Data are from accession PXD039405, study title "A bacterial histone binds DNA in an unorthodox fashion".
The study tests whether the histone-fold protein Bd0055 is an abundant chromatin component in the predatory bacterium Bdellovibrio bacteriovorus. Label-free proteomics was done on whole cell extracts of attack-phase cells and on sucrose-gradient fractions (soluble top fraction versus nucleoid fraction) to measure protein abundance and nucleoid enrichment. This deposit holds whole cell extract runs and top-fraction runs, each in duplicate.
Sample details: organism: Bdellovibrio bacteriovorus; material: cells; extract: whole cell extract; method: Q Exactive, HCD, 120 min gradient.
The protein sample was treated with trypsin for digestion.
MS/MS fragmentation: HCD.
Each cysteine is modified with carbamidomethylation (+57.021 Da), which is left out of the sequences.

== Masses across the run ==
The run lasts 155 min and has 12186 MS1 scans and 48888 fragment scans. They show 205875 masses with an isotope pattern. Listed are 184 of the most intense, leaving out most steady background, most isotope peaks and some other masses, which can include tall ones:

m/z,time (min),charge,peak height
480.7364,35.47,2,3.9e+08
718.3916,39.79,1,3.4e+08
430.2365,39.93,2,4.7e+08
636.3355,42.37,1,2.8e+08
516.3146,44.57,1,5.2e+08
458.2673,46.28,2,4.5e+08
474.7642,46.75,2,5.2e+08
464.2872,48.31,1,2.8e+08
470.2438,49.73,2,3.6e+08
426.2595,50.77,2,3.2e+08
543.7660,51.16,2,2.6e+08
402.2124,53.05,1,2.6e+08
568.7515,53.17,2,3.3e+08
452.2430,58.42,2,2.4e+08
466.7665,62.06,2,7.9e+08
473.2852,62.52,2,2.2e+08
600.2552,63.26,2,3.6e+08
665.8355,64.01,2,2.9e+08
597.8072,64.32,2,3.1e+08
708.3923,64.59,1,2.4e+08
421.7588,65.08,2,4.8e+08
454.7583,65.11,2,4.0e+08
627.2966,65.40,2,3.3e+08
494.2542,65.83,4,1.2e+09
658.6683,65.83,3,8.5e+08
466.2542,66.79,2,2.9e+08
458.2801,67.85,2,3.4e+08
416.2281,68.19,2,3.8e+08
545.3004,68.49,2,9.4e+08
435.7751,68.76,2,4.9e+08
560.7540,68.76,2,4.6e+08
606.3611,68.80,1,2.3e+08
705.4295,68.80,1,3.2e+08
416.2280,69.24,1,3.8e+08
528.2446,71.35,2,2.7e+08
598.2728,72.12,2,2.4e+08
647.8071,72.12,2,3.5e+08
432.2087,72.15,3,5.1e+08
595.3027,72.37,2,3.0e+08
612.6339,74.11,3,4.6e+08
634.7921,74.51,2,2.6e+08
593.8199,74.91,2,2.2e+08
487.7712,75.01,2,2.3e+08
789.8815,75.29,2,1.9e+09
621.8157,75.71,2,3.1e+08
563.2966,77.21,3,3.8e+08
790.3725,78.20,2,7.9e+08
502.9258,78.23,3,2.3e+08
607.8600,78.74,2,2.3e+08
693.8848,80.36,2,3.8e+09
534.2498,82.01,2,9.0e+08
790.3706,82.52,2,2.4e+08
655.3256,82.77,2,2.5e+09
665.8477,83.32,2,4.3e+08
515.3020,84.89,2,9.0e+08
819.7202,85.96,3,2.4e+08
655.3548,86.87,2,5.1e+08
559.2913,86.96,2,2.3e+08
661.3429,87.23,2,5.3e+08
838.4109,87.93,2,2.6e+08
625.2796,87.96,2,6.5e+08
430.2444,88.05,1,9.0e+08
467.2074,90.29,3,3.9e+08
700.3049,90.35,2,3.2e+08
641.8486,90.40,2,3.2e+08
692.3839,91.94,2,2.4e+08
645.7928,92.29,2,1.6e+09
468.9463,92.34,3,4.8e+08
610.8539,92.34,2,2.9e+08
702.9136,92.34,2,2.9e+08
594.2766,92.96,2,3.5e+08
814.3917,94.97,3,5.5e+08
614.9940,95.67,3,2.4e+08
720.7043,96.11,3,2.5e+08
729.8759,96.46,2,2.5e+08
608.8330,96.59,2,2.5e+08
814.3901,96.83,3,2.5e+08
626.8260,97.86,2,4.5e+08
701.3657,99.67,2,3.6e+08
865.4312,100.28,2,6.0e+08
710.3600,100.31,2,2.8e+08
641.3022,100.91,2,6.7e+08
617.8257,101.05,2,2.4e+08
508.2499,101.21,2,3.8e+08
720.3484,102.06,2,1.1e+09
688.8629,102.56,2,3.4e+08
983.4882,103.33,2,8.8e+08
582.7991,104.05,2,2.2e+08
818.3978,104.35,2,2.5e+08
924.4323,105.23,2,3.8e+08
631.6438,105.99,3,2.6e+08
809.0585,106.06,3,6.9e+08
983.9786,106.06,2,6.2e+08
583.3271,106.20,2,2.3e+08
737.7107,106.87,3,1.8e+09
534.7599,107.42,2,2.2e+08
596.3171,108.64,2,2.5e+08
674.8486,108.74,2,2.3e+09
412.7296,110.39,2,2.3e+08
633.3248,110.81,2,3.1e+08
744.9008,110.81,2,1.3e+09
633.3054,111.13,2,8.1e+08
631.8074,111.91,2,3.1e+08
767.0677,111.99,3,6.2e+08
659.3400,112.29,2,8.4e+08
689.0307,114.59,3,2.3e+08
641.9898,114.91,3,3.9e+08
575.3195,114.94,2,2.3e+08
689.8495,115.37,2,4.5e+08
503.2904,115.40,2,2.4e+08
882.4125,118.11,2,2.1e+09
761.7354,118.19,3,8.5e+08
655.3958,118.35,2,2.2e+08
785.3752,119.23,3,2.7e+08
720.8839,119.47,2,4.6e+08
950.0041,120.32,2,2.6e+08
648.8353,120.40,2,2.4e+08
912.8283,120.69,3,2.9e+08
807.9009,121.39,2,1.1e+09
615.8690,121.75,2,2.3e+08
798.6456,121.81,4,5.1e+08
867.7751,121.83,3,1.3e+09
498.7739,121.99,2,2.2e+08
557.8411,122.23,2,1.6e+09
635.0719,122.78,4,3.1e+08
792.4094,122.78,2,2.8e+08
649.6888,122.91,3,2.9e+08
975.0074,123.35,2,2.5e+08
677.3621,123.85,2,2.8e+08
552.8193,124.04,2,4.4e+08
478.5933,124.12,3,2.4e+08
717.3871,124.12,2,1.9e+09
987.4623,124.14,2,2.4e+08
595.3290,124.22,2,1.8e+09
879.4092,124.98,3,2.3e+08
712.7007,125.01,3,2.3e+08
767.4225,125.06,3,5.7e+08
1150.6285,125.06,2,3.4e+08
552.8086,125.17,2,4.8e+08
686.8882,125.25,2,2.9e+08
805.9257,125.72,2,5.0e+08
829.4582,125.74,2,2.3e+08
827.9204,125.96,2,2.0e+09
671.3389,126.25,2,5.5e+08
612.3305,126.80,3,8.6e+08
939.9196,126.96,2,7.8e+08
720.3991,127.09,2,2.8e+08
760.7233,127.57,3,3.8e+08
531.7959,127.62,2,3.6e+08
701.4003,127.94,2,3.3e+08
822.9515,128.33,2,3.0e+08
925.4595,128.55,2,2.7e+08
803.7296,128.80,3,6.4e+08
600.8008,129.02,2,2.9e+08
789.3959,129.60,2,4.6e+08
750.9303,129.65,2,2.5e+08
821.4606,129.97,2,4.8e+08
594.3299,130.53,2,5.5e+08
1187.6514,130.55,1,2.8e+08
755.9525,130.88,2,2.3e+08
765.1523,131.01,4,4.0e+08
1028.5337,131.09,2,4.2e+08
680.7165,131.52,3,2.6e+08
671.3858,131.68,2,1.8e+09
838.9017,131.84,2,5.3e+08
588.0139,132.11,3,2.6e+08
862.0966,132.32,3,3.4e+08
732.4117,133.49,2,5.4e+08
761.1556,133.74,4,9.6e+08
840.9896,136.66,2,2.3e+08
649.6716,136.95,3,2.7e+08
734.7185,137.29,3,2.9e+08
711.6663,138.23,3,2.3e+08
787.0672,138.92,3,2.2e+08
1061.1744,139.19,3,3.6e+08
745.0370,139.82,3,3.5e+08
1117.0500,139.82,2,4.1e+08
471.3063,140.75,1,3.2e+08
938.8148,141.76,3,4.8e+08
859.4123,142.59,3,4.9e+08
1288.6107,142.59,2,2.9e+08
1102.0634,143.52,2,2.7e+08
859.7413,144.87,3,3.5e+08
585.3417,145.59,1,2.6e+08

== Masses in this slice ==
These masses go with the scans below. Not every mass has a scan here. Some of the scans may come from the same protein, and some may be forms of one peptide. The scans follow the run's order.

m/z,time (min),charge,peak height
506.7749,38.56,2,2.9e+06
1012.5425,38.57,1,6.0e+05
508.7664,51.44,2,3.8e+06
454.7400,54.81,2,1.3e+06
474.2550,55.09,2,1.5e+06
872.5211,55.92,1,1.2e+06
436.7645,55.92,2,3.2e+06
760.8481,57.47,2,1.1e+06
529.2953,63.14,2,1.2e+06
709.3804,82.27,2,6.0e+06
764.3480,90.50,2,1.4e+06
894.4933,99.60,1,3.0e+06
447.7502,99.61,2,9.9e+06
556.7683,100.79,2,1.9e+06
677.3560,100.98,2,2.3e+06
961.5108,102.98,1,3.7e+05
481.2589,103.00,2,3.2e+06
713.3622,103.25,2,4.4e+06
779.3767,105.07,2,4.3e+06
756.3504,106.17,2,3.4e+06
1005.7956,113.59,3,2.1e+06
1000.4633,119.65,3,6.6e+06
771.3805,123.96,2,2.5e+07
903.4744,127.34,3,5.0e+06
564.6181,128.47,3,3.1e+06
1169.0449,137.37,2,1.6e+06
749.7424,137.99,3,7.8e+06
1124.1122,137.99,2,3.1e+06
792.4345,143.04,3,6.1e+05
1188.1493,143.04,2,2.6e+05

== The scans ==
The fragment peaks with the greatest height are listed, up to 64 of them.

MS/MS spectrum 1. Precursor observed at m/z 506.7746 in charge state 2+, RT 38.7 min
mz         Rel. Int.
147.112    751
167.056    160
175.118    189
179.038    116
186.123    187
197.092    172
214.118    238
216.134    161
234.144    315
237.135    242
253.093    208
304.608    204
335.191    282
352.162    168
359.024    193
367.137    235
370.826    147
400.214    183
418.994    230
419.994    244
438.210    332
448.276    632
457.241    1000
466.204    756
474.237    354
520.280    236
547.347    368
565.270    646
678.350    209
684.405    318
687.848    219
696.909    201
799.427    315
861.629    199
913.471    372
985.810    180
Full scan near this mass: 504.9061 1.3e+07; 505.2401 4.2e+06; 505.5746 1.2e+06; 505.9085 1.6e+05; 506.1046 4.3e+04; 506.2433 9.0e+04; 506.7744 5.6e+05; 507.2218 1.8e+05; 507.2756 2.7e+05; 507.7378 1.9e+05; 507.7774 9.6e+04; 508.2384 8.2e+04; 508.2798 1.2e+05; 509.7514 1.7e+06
First choice: VNDHVLTSK (confidence 99%)
Protein: peptidylprolyl isomerase (ppiC, Q6MRQ6)
Peaks accounted for: 147.112 y1, 234.144 y2, 335.191 y3, 448.276 y4, 547.347 y5, 684.405 y6, 799.427 y7, 400.214 y7^2, 913.471 y8, 457.241 y8^2, 214.118 b2, 466.204 b4, 565.270 b5, 678.350 b6, 216.134 y2-18, 197.092 b2-17, 186.123 a2, 438.210 a4, 237.135 int HV, 253.093 int DH, 352.162 int DHV, 367.137 int NDH

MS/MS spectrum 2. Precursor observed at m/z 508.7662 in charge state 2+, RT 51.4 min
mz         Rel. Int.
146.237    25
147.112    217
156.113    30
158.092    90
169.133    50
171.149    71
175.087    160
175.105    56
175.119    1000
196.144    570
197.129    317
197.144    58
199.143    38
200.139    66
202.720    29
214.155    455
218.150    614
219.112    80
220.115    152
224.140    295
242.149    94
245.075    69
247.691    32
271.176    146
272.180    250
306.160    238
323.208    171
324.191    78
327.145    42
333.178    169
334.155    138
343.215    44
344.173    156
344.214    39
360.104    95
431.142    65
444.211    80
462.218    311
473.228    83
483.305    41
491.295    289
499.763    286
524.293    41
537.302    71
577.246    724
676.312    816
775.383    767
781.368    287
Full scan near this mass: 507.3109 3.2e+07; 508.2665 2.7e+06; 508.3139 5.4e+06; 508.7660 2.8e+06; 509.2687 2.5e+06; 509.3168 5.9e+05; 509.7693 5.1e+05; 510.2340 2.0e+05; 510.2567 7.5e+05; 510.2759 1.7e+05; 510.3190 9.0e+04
First choice: QIVVDEDAK (confidence 99%)
Protein: peptidylprolyl isomerase (ppiC, Q6MRQ6)
Peaks accounted for: 147.112 y1, 218.150 y2, 333.178 y3, 462.218 y4, 577.246 y5, 676.312 y6, 775.383 y7, 242.149 b2, 200.139 y2-18, 444.211 y4-18, 224.140 b2-18, 323.208 b3-18, 324.191 b3-17, 537.302 b5-18, 781.368 b7-18, 214.155 a2, 499.763 precursor-18^2, 171.149 int VV-28, 199.143 int VV, 245.075 int DE, 360.104 int DED, 431.142 int DEDA

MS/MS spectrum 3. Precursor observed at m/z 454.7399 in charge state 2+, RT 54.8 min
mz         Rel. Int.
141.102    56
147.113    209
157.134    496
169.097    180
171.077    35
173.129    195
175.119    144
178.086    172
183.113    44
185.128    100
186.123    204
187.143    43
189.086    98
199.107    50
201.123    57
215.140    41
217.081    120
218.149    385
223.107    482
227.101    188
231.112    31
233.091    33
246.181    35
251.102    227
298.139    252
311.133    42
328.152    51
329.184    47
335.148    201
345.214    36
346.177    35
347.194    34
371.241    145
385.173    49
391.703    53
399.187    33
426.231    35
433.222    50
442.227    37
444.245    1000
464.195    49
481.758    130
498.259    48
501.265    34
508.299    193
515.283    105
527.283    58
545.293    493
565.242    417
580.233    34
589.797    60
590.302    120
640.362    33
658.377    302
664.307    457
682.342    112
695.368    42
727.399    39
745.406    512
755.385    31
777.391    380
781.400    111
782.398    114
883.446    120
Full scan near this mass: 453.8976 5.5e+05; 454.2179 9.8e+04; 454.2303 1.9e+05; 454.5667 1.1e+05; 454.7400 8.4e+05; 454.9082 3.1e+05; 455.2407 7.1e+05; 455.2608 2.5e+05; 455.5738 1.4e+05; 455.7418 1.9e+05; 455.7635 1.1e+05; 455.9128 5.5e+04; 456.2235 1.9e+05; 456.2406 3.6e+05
First choice: YSITPEAK (confidence 99%)
Protein: peptidylprolyl isomerase (ppiC, Q6MRQ6)
Peaks accounted for: 147.113 y1, 218.149 y2, 347.194 y3, 444.245 y4, 545.293 y5, 658.377 y6, 745.406 y7, 251.102 b2, 201.123 y2-17, 329.184 y3-18, 426.231 y4-18, 527.283 y5-18, 640.362 y6-18, 727.399 y7-18, 233.091 b2-18, 346.177 b3-18, 223.107 a2, 187.143 int IT-28, 199.107 int TP, 215.140 int IT, 227.101 int PE, 298.139 int PEA, 328.152 int TPE, 399.187 int TPEA

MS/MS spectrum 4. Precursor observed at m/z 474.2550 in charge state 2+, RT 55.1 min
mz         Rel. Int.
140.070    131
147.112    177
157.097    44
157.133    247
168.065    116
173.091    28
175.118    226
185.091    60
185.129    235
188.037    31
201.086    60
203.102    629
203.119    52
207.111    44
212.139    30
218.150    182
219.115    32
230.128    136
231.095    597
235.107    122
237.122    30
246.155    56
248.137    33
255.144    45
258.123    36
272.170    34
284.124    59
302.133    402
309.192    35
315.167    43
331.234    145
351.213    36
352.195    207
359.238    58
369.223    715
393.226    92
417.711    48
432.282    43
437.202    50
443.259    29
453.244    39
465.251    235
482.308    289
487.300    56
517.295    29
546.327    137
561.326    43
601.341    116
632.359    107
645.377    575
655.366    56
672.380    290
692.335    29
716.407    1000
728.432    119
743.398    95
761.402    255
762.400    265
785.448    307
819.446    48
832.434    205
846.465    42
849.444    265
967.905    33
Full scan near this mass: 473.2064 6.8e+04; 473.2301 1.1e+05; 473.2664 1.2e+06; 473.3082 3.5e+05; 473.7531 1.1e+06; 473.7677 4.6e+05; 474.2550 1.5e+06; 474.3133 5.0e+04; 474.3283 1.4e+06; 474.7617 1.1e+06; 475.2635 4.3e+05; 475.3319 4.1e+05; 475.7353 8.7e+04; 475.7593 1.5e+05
First choice: QFANQLAR (confidence 90%)
Protein: peptidylprolyl isomerase (ppiC, Q6MRQ6)
Peaks accounted for: 175.118 y1, 246.155 y2, 359.238 y3, 487.300 y4, 601.341 y5, 672.380 y6, 819.446 y7, 258.123 b2-18, 248.137 a2, 465.251 precursor-18^2
Likely also present: TEAYIPPR (2+), giving 231.095 b2, 272.170 y2, 302.133 b3, 369.223 y3, 482.308 y4, 716.407 y6

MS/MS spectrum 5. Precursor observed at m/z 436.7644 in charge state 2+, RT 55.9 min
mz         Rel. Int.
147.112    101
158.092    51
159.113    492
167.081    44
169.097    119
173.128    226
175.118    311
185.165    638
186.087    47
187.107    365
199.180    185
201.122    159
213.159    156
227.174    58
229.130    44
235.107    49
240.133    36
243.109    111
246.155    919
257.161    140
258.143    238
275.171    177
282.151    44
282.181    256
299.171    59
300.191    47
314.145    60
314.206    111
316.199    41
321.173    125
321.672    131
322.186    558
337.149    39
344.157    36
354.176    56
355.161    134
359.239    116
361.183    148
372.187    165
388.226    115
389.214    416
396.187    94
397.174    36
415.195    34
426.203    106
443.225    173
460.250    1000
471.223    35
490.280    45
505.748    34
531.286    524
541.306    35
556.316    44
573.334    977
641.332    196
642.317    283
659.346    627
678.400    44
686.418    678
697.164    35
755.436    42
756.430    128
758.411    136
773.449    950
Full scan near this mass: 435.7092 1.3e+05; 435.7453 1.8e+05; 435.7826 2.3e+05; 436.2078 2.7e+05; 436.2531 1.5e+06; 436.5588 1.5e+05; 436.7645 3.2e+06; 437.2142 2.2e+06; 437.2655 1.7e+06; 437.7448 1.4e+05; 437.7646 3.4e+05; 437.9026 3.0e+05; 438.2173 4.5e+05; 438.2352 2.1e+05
First choice: VSLLANQK (confidence 99%)
Protein: Beta sliding clamp (dnaN, Q6MRS0)
Peaks accounted for: 147.112 y1, 275.171 y2, 389.214 y3, 460.250 y4, 573.334 y5, 686.418 y6, 773.449 y7, 187.107 b2, 300.191 b3, 257.161 y2-18, 258.143 y2-17, 372.187 y3-17, 443.225 y4-17, 755.436 y7-18, 756.430 y7-17, 169.097 b2-18, 282.181 b3-18, 159.113 a2, 158.092 int AN-28, 173.128 int SL-28, 186.087 int AN, 199.180 int LL-28, 201.122 int SL, 227.174 int LL, 243.109 int NQ, 299.171 int LAN, 314.145 int ANQ, 314.206 int SLL

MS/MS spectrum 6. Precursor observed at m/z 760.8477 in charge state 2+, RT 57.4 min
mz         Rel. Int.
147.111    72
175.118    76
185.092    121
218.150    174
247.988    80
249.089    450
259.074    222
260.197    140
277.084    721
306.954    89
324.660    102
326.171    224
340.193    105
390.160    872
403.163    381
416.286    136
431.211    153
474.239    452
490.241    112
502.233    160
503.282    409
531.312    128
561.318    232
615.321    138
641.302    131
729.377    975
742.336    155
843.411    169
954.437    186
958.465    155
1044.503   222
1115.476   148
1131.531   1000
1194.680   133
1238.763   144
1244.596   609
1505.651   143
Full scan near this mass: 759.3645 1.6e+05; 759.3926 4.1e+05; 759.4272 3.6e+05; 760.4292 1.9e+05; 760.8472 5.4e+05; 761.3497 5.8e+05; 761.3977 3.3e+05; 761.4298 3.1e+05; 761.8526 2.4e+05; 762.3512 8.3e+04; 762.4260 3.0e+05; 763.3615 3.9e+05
First choice: M[Oxidation]EISSNNPELGDAK (confidence 99%)
Protein: Beta sliding clamp (dnaN, Q6MRS0)
Peaks accounted for: 147.111 y1, 218.150 y2, 503.282 y5, 729.377 y7, 843.411 y8, 1044.503 y10, 1131.531 y11, 1244.596 y12, 277.084 b2, 259.074 b2-18, 326.171 b3-64, 249.089 a2

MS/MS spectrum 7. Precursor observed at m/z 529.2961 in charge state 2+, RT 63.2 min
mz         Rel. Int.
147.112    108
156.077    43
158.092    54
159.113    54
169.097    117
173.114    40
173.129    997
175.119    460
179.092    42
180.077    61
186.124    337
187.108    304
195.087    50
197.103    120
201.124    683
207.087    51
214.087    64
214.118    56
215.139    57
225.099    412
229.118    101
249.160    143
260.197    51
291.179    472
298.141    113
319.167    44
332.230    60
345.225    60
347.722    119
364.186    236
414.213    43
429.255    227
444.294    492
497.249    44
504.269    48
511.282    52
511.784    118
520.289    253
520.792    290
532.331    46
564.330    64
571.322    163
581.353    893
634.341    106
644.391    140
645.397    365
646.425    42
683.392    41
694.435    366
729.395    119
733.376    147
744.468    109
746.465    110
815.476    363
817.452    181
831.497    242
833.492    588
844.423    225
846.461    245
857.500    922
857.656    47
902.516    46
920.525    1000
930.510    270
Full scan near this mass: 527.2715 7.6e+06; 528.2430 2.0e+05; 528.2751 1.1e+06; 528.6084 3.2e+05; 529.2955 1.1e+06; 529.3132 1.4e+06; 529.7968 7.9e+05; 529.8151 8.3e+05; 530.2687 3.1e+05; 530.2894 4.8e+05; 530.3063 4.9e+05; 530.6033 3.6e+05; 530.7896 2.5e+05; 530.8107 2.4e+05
First choice: HSSTILMIR (confidence 99%)
Protein: Beta sliding clamp (dnaN, Q6MRS0)
Peaks accounted for: 175.119 y1, 532.331 y4, 746.465 y6, 833.492 y7, 920.525 y8, 225.099 b2, 158.092 y1-17, 815.476 y7-18, 902.516 y8-18, 207.087 b2-18, 197.103 a2, 520.289 precursor-18^2, 520.792 precursor-18^2 13C
Likely also present: TVYIHGLVR (2+), giving 201.124 b2, 364.186 b3, 444.294 y4, 581.353 y5, 694.435 y6, 857.500 y7

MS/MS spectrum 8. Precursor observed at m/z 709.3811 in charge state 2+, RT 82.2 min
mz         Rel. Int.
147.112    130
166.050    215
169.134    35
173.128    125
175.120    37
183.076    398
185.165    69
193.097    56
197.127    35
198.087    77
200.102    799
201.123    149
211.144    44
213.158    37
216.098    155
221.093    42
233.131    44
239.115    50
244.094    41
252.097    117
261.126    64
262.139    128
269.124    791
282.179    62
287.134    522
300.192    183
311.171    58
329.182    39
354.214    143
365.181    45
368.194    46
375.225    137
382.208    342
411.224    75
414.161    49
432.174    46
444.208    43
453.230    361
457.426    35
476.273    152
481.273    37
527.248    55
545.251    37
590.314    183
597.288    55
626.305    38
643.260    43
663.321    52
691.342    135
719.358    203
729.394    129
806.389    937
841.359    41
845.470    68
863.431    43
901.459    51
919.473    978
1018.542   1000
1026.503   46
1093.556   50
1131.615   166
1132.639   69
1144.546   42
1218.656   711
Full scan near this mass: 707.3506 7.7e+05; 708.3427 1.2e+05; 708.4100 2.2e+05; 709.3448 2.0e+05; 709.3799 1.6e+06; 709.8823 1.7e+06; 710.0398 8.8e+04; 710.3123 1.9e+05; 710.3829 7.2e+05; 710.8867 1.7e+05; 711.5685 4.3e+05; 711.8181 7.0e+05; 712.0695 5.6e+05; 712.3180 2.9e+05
First choice: AQSIVISENTLDK (confidence 99%)
Protein: peptidylprolyl isomerase (ppiC, Q6MRQ6)
Peaks accounted for: 147.112 y1, 262.139 y2, 375.225 y3, 476.273 y4, 590.314 y5, 719.358 y6, 806.389 y7, 919.473 y8, 1018.542 y9, 1131.615 y10, 1218.656 y11, 200.102 b2, 287.134 b3, 901.459 y8-18, 183.076 b2-17, 269.124 b3-18, 382.208 b4-18, 481.273 b5-18, 1026.503 b10-17, 173.128 int SI-28, 185.165 int IV-28, 198.087 int QS-18, 201.123 int SI, 213.158 int IV, 216.098 int QS, 244.094 int EN, 282.179 int SIV-18, 300.192 int SIV, 311.171 int QSI-18, 329.182 int QSI, 432.174 int SENT, 444.208 int ISEN

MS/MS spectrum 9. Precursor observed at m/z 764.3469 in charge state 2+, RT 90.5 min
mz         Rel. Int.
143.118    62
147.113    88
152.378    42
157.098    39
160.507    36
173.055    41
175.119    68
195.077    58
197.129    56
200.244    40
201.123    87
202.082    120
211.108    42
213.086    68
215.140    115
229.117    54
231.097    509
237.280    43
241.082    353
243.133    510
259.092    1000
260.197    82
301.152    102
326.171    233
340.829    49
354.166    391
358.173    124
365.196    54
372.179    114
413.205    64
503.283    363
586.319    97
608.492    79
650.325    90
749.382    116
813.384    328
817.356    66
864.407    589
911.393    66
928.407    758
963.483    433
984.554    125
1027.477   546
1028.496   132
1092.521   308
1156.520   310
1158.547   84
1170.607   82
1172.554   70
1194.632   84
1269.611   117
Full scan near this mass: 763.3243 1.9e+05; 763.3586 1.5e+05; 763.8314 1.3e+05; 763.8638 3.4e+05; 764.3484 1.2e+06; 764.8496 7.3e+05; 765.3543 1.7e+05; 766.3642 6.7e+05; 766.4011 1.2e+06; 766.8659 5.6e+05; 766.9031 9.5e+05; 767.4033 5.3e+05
First choice: EEIEVDYM[Oxidation]GGEIK (confidence 99%)
Protein: Beta sliding clamp (dnaN, Q6MRS0)
Peaks accounted for: 147.113 y1, 260.197 y2, 503.283 y5, 650.325 y6, 813.384 y7, 928.407 y8, 1027.477 y9, 1156.520 y10, 1269.611 y11, 259.092 b2, 372.179 b3, 586.319 y6-64, 749.382 y7-64, 864.407 y8-64, 963.483 y9-64, 1092.521 y10-64, 241.082 b2-18, 354.166 b3-18, 231.097 a2, 201.123 int EV-28, 211.108 int EV-18, 215.140 int EI-28, 229.117 int EV, 243.133 int EI

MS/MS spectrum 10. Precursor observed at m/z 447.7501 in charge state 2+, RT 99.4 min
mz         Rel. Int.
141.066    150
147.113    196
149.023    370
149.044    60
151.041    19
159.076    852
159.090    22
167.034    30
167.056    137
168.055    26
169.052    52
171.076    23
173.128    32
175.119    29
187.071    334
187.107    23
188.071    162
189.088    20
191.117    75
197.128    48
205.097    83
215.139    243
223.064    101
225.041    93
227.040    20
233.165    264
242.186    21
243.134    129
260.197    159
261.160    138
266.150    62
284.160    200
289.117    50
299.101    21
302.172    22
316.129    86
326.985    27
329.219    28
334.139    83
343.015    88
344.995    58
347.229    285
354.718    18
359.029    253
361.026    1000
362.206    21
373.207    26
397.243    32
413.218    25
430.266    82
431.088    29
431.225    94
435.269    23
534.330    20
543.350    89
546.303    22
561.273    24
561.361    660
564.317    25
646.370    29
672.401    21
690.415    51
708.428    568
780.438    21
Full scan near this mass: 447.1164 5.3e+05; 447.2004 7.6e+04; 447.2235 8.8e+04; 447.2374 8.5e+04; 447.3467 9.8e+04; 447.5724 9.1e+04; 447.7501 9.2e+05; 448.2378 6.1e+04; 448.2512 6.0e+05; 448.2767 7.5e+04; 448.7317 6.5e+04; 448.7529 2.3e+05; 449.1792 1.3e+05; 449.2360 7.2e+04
First choice: DAFLTSLK (confidence 99%)
Protein: Beta sliding clamp (dnaN, Q6MRS0)
Peaks accounted for: 147.113 y1, 260.197 y2, 347.229 y3, 561.361 y5, 708.428 y6, 354.718 y6^2, 187.071 b2, 334.139 b3, 242.186 y2-18, 329.219 y3-18, 430.266 y4-18, 543.350 y5-18, 690.415 y6-18, 316.129 b3-18, 159.076 a2, 171.076 int TS-18, 189.088 int TS, 197.128 int LT-18, 215.139 int LT, 233.165 int FL-28, 261.160 int FL, 284.160 int LTS-18, 302.172 int LTS, 362.206 int FLT

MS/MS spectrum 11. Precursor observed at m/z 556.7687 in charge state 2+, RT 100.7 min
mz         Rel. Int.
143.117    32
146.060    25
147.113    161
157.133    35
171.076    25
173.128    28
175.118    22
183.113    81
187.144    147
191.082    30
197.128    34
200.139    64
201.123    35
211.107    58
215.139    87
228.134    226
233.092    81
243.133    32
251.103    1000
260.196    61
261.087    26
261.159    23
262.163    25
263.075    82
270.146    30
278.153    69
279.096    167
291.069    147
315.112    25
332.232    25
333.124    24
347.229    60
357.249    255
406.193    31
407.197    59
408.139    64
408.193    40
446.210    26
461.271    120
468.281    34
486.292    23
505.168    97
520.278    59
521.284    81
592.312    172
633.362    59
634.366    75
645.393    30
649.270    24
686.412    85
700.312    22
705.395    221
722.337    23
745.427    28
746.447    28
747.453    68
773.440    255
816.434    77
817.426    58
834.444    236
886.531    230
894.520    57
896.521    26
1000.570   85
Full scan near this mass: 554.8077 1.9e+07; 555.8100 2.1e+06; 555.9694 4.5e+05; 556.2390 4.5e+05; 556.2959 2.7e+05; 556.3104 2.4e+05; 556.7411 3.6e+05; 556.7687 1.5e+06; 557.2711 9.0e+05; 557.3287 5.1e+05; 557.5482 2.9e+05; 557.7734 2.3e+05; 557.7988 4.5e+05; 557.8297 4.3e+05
First choice: DYELMNSIK (confidence 99%)
Protein: peptidylprolyl isomerase (ppiC, Q6MRQ6)
Peaks accounted for: 147.113 y1, 260.196 y2, 347.229 y3, 461.271 y4, 592.312 y5, 705.395 y6, 834.444 y7, 279.096 b2, 408.139 b3, 816.434 y7-18, 261.087 b2-18, 251.103 a2, 173.128 int SI-28, 183.113 int SI-18, 201.123 int SI, 215.139 int EL-28, 243.133 int EL, 315.112 int MNS-18, 333.124 int MNS, 446.210 int LMNS
Likely also present: INISSIEPLK (2+), giving 228.134 b2, 357.249 y3, 486.292 y4, 686.412 y6, 773.440 y7, 1000.570 y9

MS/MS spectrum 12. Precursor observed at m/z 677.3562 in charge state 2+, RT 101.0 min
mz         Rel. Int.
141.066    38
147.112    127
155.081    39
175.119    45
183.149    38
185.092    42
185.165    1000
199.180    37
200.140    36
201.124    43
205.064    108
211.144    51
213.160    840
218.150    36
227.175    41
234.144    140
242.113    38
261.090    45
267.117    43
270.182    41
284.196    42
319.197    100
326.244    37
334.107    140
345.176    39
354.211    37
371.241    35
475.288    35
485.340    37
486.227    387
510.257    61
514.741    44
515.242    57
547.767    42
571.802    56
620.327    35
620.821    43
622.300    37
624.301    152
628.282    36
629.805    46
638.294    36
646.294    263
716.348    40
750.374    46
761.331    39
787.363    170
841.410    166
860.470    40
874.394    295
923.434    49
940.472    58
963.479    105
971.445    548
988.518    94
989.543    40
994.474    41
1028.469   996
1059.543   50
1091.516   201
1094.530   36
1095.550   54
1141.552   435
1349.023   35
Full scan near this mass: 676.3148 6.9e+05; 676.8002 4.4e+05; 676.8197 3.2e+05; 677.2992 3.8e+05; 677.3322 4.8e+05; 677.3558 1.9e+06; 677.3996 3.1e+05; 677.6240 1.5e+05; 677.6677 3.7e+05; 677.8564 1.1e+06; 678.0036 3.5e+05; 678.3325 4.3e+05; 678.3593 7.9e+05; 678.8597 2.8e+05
First choice: VLLGPSYNFESK (confidence 99%)
Protein: Uncharacterized protein (Bd2363, Q6MKM5)
Peaks accounted for: 147.112 y1, 234.144 y2, 510.257 y4, 624.301 y5, 787.363 y6, 874.394 y7, 971.445 y8, 486.227 y8^2, 1028.469 y9, 514.741 y9^2, 1141.552 y10, 213.160 b2, 326.244 b3, 345.176 y3-18, 185.165 a2, 155.081 int GP, 185.092 int PS, 199.180 int LL-28, 227.175 int LL, 242.113 int GPS, 284.196 int LLG, 515.242 y9^2 13C

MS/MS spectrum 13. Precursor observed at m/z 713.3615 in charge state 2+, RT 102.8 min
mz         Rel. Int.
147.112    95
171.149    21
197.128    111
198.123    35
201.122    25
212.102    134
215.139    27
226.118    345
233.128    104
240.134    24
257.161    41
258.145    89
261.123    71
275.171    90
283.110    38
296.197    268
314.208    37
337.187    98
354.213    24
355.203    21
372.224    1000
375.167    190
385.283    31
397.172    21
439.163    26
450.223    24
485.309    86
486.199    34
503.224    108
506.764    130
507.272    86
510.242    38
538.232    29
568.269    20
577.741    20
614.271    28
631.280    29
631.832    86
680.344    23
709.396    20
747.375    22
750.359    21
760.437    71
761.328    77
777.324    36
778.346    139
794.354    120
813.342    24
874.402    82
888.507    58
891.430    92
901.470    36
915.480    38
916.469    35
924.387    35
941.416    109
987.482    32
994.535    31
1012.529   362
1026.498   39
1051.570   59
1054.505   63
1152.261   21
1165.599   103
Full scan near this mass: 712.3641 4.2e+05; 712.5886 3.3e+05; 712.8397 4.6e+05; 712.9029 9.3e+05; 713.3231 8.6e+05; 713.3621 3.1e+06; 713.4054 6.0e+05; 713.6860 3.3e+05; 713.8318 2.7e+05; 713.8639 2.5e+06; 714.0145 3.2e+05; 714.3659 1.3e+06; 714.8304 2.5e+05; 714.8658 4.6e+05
First choice: YPNYQQFIPQK (confidence 99%)
Protein: Beta sliding clamp (dnaN, Q6MRS0)
Peaks accounted for: 147.112 y1, 275.171 y2, 372.224 y3, 485.309 y4, 760.437 y6, 888.507 y7, 1051.570 y8, 1165.599 y9, 631.832 y10^2, 261.123 b2, 375.167 b3, 538.232 b4, 794.354 b6, 941.416 b7, 1054.505 b8, 257.161 y2-18, 258.145 y2-17, 354.213 y3-18, 355.203 y3-17, 777.324 b6-17, 924.387 b7-17, 233.128 a2, 1026.498 a8, 198.123 int PQ-28, 212.102 int PN, 226.118 int PQ, 503.224 int PNYQ, 631.280 int PNYQQ

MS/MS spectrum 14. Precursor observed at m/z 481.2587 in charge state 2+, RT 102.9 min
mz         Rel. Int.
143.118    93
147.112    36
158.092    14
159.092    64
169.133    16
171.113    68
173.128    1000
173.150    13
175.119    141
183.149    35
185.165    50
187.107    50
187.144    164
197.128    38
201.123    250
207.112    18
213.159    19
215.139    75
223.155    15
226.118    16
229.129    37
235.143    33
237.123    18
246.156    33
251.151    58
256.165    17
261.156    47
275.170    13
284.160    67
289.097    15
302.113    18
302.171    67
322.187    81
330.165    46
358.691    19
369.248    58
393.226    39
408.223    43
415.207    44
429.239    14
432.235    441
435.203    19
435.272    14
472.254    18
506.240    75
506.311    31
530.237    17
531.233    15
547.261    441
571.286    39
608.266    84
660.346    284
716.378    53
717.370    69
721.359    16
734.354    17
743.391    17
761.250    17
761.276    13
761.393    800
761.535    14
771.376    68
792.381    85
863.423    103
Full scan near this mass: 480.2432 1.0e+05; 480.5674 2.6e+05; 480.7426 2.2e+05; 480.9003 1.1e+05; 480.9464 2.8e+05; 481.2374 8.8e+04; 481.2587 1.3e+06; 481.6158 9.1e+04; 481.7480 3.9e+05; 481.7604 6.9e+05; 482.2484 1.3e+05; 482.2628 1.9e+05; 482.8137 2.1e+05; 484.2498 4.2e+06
First choice: SLTLDWAR (confidence 99%)
Protein: peptidylprolyl isomerase (ppiC, Q6MRQ6)
Peaks accounted for: 175.119 y1, 246.156 y2, 432.235 y3, 547.261 y4, 660.346 y5, 761.393 y6, 201.123 b2, 302.171 b3, 158.092 y1-17, 229.129 y2-17, 415.207 y3-17, 530.237 y4-17, 284.160 b3-18, 173.128 a2, 472.254 precursor-18^2, 187.144 int LT-28, 197.128 int LT-18, 215.139 int LT, 302.113 int DW, 330.165 int TLD, 159.092 imm W

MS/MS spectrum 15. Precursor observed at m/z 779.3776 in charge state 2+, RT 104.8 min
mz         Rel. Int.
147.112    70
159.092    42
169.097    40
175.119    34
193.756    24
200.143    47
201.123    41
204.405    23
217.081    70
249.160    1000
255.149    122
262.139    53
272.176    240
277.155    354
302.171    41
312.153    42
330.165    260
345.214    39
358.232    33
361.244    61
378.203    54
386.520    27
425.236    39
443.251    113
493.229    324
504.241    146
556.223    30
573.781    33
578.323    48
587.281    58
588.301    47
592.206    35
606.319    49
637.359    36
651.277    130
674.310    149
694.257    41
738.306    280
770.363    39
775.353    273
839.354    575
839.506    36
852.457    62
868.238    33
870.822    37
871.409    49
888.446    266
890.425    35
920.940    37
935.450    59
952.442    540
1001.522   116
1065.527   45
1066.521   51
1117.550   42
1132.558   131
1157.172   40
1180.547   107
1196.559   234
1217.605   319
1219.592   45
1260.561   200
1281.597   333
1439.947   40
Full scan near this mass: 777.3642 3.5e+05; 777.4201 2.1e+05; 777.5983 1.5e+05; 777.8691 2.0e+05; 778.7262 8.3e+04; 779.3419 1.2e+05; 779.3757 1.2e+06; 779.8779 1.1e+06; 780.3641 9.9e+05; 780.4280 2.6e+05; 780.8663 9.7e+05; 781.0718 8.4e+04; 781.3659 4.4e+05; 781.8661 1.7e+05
First choice: YITDILTSM[Oxidation]NQDK (confidence 99%)
Protein: Beta sliding clamp (dnaN, Q6MRS0)
Peaks accounted for: 147.112 y1, 262.139 y2, 504.241 y4, 651.277 y5, 738.306 y6, 839.354 y7, 952.442 y8, 1065.527 y9, 1180.547 y10, 1281.597 y11, 277.155 b2, 378.203 b3, 493.229 b4, 606.319 b5, 587.281 y5-64, 674.310 y6-64, 775.353 y7-64, 888.446 y8-64, 1001.522 y9-64, 1217.605 y11-64, 588.301 b5-18, 249.160 a2, 770.363 precursor-18^2, 217.081 int TD, 302.171 int LTS, 312.153 int ITD-18, 330.165 int ITD, 443.251 int ITDI, 1066.521 y9 13C

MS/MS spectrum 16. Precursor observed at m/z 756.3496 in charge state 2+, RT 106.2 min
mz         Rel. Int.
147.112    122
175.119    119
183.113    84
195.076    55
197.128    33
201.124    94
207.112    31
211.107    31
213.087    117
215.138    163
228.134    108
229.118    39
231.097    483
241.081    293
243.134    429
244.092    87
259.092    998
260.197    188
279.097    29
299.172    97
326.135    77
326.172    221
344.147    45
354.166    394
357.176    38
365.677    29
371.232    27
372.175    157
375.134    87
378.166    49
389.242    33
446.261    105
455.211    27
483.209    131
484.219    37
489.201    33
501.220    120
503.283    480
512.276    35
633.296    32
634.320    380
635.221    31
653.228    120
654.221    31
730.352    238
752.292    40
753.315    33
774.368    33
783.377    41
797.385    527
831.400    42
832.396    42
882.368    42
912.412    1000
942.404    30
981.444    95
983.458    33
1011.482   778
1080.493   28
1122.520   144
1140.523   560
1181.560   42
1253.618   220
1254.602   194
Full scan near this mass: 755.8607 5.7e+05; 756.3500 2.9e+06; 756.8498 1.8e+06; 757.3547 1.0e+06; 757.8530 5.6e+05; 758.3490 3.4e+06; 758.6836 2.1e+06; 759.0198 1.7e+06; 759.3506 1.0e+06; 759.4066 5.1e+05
Compared with scan 9, this peptide measures about 15.99 Da lighter. Shared peaks include that scan's b2, b3, y1, y2 and y5. Moved by the same mass: scan 9's y6 to 634.320, y7 to 797.385, y8 to 912.412, y9 to 1011.482, y10 to 1140.523.
First choice: EEIEVDYMGGEIK (confidence 99%)
Protein: Beta sliding clamp (dnaN, Q6MRS0)
Peaks accounted for: 147.112 y1, 260.197 y2, 389.242 y3, 446.261 y4, 503.283 y5, 634.320 y6, 797.385 y7, 912.412 y8, 1011.482 y9, 1140.523 y10, 1253.618 y11, 259.092 b2, 372.175 b3, 501.220 b4, 371.232 y3-18, 1122.520 y10-18, 241.081 b2-18, 354.166 b3-18, 483.209 b4-18, 231.097 a2, 201.124 int EV-28, 211.107 int EV-18, 215.138 int EI-28, 229.118 int EV, 243.134 int EI, 244.092 int GGE, 279.097 int DY, 326.135 int EVD-18, 344.147 int EVD, 357.176 int GGEI, 375.134 int MGGE, 378.166 int VDY

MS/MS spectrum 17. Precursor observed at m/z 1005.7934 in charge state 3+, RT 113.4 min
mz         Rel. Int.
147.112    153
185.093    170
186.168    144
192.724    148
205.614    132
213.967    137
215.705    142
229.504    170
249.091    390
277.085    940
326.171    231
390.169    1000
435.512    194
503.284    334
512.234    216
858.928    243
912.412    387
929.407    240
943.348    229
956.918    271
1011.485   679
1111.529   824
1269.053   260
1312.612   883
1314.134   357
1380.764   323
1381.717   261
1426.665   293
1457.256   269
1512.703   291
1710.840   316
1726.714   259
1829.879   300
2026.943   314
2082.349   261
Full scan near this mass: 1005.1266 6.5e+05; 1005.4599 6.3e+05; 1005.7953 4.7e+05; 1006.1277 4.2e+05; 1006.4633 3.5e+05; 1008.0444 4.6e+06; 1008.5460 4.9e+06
First choice: M[Oxidation]EISSNNPELGDAKEEIEVDYMGGEIK as its M+2 isotope (confidence 85%); else another sequence or form (confidence 15%)
Protein: Beta sliding clamp (dnaN, Q6MRS0)
Peaks accounted for: 147.112 y1, 503.284 y5, 912.412 y8, 1011.485 y9, 1710.840 y15, 1111.529 y20^2, 1312.612 y24^2, 277.085 b2, 390.169 b3, 326.171 b3-64, 249.091 a2, 512.234 int PELGD

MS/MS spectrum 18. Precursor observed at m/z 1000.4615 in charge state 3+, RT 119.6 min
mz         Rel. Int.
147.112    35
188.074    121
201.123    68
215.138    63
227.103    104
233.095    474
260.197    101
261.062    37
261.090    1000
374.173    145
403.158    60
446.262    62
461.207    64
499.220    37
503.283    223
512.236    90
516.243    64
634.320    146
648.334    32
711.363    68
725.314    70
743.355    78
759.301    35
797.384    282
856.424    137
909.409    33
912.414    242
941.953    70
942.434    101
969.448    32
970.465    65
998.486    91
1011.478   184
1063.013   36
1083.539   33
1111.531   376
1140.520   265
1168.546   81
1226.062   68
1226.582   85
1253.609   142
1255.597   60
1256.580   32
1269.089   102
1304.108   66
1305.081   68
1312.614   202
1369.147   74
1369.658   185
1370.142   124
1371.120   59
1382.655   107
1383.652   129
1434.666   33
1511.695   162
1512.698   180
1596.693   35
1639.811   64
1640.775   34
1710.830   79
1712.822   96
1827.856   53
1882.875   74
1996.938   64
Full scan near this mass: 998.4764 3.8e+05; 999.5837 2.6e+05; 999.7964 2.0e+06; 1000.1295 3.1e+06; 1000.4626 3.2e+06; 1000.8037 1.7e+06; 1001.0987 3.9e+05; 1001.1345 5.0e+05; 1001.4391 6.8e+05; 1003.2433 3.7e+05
First choice: MEISSNNPELGDAKEEIEVDYMGGEIK as its M+2 isotope (confidence 99%)
Protein: Beta sliding clamp (dnaN, Q6MRS0)
Peaks accounted for: 147.112 y1, 260.197 y2, 446.262 y4, 503.283 y5, 634.320 y6, 797.384 y7, 912.414 y8, 1011.478 y9, 1140.520 y10, 1253.609 y11, 1382.655 y12, 1511.695 y13, 1639.811 y14, 1710.830 y15, 1882.875 y17, 941.953 y17^2, 998.486 y18^2, 1063.013 y19^2, 1111.531 y20^2, 1168.546 y21^2, 1269.089 y23^2, 1312.614 y24^2, 1369.147 y25^2, 261.090 b2, 374.173 b3, 461.207 b4, 1305.081 b24^2, 1304.108 y24-17^2, 759.301 b7-17, 233.095 a2, 201.123 int IS, 227.103 int PE, 403.158 int SSNN, 512.236 int PELGD, 1369.658 y25^2 13C, 1383.652 y12 13C, 1512.698 y13 13C

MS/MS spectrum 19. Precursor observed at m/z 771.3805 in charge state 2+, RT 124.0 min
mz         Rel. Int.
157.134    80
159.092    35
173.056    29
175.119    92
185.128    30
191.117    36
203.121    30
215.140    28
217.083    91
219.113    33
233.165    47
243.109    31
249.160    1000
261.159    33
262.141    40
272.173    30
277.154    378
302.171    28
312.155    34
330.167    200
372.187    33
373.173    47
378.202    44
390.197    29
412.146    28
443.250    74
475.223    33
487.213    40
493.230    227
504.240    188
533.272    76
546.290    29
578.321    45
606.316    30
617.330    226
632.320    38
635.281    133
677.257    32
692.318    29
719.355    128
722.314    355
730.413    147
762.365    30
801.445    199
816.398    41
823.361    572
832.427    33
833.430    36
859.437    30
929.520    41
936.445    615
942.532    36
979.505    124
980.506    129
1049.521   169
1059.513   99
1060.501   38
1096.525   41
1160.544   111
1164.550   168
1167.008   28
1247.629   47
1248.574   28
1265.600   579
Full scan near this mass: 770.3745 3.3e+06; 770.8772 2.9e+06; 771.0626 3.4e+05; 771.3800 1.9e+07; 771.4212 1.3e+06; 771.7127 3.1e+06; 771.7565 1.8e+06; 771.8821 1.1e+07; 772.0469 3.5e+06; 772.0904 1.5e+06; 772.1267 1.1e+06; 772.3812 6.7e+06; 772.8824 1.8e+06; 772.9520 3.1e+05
Compared with scan 15, the neutral mass is about 15.99 Da lighter. The peaks in common include scan 15's b2, b3, b4, b5, y2 and y4. Shifted by that mass: scan 15's y5 to 635.281, y6 to 722.314, y7 to 823.361, y8 to 936.445, y9 to 1049.521.
First choice: YITDILTSMNQDK (confidence 99%)
Protein: Beta sliding clamp (dnaN, Q6MRS0)
Peaks accounted for: 262.141 y2, 390.197 y3, 504.240 y4, 635.281 y5, 722.314 y6, 823.361 y7, 936.445 y8, 1049.521 y9, 1164.550 y10, 1265.600 y11, 277.154 b2, 378.202 b3, 493.230 b4, 606.316 b5, 372.187 y3-18, 373.173 y3-17, 487.213 y4-17, 1248.574 y11-17, 475.223 b4-18, 249.160 a2, 578.321 a5, 762.365 precursor-18^2, 215.140 int IT, 217.083 int TD, 243.109 int NQ, 302.171 int LTS, 312.155 int ITD-18, 330.167 int ITD, 443.250 int ITDI

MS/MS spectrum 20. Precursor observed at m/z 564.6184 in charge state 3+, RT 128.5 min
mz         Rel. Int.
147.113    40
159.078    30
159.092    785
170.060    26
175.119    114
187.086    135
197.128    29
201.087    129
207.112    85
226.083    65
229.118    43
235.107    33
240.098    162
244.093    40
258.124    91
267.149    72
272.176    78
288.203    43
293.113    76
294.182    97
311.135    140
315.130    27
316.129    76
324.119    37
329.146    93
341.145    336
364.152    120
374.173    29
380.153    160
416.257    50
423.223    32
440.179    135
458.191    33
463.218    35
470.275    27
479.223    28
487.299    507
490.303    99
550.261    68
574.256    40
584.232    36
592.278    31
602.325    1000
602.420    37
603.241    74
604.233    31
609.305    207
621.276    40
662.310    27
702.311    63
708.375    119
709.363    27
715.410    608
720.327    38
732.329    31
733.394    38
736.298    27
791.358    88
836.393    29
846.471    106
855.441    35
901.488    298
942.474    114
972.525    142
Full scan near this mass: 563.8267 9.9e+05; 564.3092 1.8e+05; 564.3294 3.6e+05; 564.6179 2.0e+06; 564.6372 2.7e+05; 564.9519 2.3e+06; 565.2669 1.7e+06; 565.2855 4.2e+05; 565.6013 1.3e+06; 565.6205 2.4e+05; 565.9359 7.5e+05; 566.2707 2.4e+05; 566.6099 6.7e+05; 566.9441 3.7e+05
First choice: EQAEYVAWLDAQLR (confidence 99%)
Protein: peptidylprolyl isomerase (ppiC, Q6MRQ6)
Peaks accounted for: 175.119 y1, 288.203 y2, 416.257 y3, 487.299 y4, 602.325 y5, 715.410 y6, 901.488 y7, 972.525 y8, 329.146 b3, 458.191 b4, 720.327 b6, 791.358 b7, 470.275 y4-17, 709.363 y12-17^2, 240.098 b2-18, 311.135 b3-18, 440.179 b4-18, 603.241 b5-18, 702.311 b6-18, 201.087 int AE, 229.118 int LD, 258.124 int AW, 293.113 int EY, 315.130 int DAQ, 364.152 int AEY, 463.218 int AEYV, 159.092 imm W
Likely also present: ENPQDPASFVWEFK (3+), giving 147.113 y1, 244.093 b2, 294.182 y2, 341.145 b3, 423.223 y3, 584.232 b5, 609.305 y4, 708.375 y5, 855.441 y6, 942.474 y7

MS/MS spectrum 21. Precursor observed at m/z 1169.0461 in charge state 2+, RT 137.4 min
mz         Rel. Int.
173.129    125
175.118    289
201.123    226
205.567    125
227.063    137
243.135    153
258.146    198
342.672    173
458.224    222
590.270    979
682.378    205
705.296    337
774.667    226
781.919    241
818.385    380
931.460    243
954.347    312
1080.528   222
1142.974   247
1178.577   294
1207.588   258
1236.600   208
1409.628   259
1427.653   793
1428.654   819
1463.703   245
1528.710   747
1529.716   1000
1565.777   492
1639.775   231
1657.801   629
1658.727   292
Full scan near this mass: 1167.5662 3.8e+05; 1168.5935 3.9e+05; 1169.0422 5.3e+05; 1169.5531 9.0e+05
First choice: SLGTSSFQTGYEFILDNWDR as its M+1 isotope (confidence 99%)
Protein: Uncharacterized protein (Bd2363, Q6MKM5)
Peaks accounted for: 175.118 y1, 590.270 y4, 705.296 y5, 818.385 y6, 931.460 y7, 1207.588 y9, 1427.653 y11, 1528.710 y12, 201.123 b2, 258.146 b3, 1409.628 y11-18, 173.129 a2, 1428.654 y11 13C, 1529.716 y12 13C

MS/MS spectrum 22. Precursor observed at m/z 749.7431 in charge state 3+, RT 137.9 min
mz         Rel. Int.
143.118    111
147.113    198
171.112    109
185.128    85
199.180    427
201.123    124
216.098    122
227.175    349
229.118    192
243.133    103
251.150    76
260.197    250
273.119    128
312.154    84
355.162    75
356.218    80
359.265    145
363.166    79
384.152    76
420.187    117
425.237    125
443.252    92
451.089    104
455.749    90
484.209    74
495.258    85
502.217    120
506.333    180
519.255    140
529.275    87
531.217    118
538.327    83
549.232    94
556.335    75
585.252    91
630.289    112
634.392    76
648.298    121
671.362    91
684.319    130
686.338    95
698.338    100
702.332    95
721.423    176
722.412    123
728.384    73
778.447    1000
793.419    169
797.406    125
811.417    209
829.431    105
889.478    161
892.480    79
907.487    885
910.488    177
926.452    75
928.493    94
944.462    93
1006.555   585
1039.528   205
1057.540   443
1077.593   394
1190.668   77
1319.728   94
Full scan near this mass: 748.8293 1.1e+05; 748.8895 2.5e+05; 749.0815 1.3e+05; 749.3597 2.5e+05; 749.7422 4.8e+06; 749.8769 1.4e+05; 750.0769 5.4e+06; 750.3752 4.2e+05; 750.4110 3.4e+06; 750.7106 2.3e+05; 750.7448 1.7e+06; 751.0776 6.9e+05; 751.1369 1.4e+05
First choice: ILESIDGTVEIAVEGSQFVLK (confidence 99%)
Protein: Beta sliding clamp (dnaN, Q6MRS0)
Peaks accounted for: 147.113 y1, 260.197 y2, 359.265 y3, 506.333 y4, 634.392 y5, 721.423 y6, 778.447 y7, 907.487 y8, 1006.555 y9, 1077.593 y10, 1190.668 y11, 1319.728 y12, 227.175 b2, 356.218 b3, 443.252 b4, 556.335 b5, 671.362 b6, 728.384 b7, 829.431 b8, 928.493 b9, 1057.540 b10, 889.478 y8-18, 425.237 b4-18, 538.327 b5-18, 811.417 b8-18, 910.488 b9-18, 1039.528 b10-18, 199.180 a2, 143.118 int AV-28, 171.112 int AV, 185.128 int IA, 201.123 int SI, 216.098 int SQ, 229.118 int ID, 243.133 int LE, 273.119 int GSQ, 363.166 int SQF, 420.187 int GSQF

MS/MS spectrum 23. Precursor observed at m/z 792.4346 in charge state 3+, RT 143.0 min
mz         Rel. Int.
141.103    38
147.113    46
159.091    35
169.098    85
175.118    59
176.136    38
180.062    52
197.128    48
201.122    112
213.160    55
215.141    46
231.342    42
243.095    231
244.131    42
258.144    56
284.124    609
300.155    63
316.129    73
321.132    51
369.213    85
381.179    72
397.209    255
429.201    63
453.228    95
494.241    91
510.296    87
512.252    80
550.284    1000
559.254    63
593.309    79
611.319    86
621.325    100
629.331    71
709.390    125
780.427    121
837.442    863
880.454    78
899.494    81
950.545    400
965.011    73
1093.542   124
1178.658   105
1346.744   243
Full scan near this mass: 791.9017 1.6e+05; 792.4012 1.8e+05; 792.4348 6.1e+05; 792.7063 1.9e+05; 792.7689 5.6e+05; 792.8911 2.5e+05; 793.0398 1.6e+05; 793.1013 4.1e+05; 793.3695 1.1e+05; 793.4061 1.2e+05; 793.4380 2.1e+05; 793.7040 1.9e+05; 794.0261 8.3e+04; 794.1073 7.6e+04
First choice: EWLTVSSIIPADILGAYNATIK (confidence 90%)
Protein: Uncharacterized protein (Bd2363, Q6MKM5)
Peaks accounted for: 147.113 y1, 709.390 y6, 780.427 y7, 837.442 y8, 950.545 y9, 1178.658 y11, 1346.744 y13, 316.129 b2, 629.331 b5, 512.252 b4-18, 611.319 b5-18, 284.124 int PAD, 300.155 int ADI, 397.209 int IPAD, 510.296 int PADIL, 159.091 imm W

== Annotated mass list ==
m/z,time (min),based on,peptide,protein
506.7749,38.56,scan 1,VNDHVLTSK,ppiC
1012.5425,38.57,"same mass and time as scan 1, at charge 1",VNDHVLTSK,ppiC
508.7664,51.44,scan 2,QIVVDEDAK,ppiC
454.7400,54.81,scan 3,YSITPEAK,ppiC
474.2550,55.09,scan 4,QFANQLAR,ppiC
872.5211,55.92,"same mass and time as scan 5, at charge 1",VSLLANQK,dnaN
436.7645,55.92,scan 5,VSLLANQK,dnaN
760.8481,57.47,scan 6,M[Oxidation]EISSNNPELGDAK,dnaN
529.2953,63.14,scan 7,HSSTILMIR,dnaN
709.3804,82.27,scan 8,AQSIVISENTLDK,ppiC
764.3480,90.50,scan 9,EEIEVDYM[Oxidation]GGEIK,dnaN
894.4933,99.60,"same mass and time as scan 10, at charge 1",DAFLTSLK,dnaN
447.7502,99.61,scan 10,DAFLTSLK,dnaN
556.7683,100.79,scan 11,DYELMNSIK,ppiC
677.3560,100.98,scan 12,VLLGPSYNFESK,Uncharacterized protein (Q6MKM5)
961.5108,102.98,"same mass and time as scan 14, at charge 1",SLTLDWAR,ppiC
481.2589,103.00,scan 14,SLTLDWAR,ppiC
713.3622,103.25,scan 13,YPNYQQFIPQK,dnaN
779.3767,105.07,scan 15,YITDILTSM[Oxidation]NQDK,dnaN
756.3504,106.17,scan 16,EEIEVDYMGGEIK,dnaN
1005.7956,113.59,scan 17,M[Oxidation]EISSNNPELGDAKEEIEVDYMGGEIK as its M+2 isotope,dnaN
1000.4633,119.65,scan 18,MEISSNNPELGDAKEEIEVDYMGGEIK as its M+2 isotope,dnaN
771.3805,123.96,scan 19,YITDILTSMNQDK,dnaN
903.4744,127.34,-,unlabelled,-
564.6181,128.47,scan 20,EQAEYVAWLDAQLR,ppiC
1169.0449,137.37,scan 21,SLGTSSFQTGYEFILDNWDR as its M+1 isotope,Uncharacterized protein (Q6MKM5)
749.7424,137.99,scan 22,ILESIDGTVEIAVEGSQFVLK,dnaN
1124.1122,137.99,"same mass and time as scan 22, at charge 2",ILESIDGTVEIAVEGSQFVLK,dnaN
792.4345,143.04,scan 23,EWLTVSSIIPADILGAYNATIK,Uncharacterized protein (Q6MKM5)
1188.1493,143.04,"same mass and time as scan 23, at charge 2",EWLTVSSIIPADILGAYNATIK,Uncharacterized protein (Q6MKM5)

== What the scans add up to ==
- Scans 1, 2, 3, 4, 8, 11, 14 and 20: 8 peptides of peptidylprolyl isomerase (ppiC, Q6MRQ6). These scans cover residues 38-54, 85-105, 184-192, 212-219, 286-299 and 306-314 of its 322 residues.
- Scans 5, 6, 7, 9, 10, 13, 15, 16, 17, 18, 19 and 22: 9 peptides of Beta sliding clamp (dnaN, Q6MRS0). These scans cover residues 208-237, 243-253, 263-270, 272-279, 292-318 and 325-337 of its 368 residues.
- Scans 12, 21 and 23: 3 peptides of Uncharacterized protein (Bd2363, Q6MKM5). These scans cover residues 189-210 and 276-307 of its 354 residues.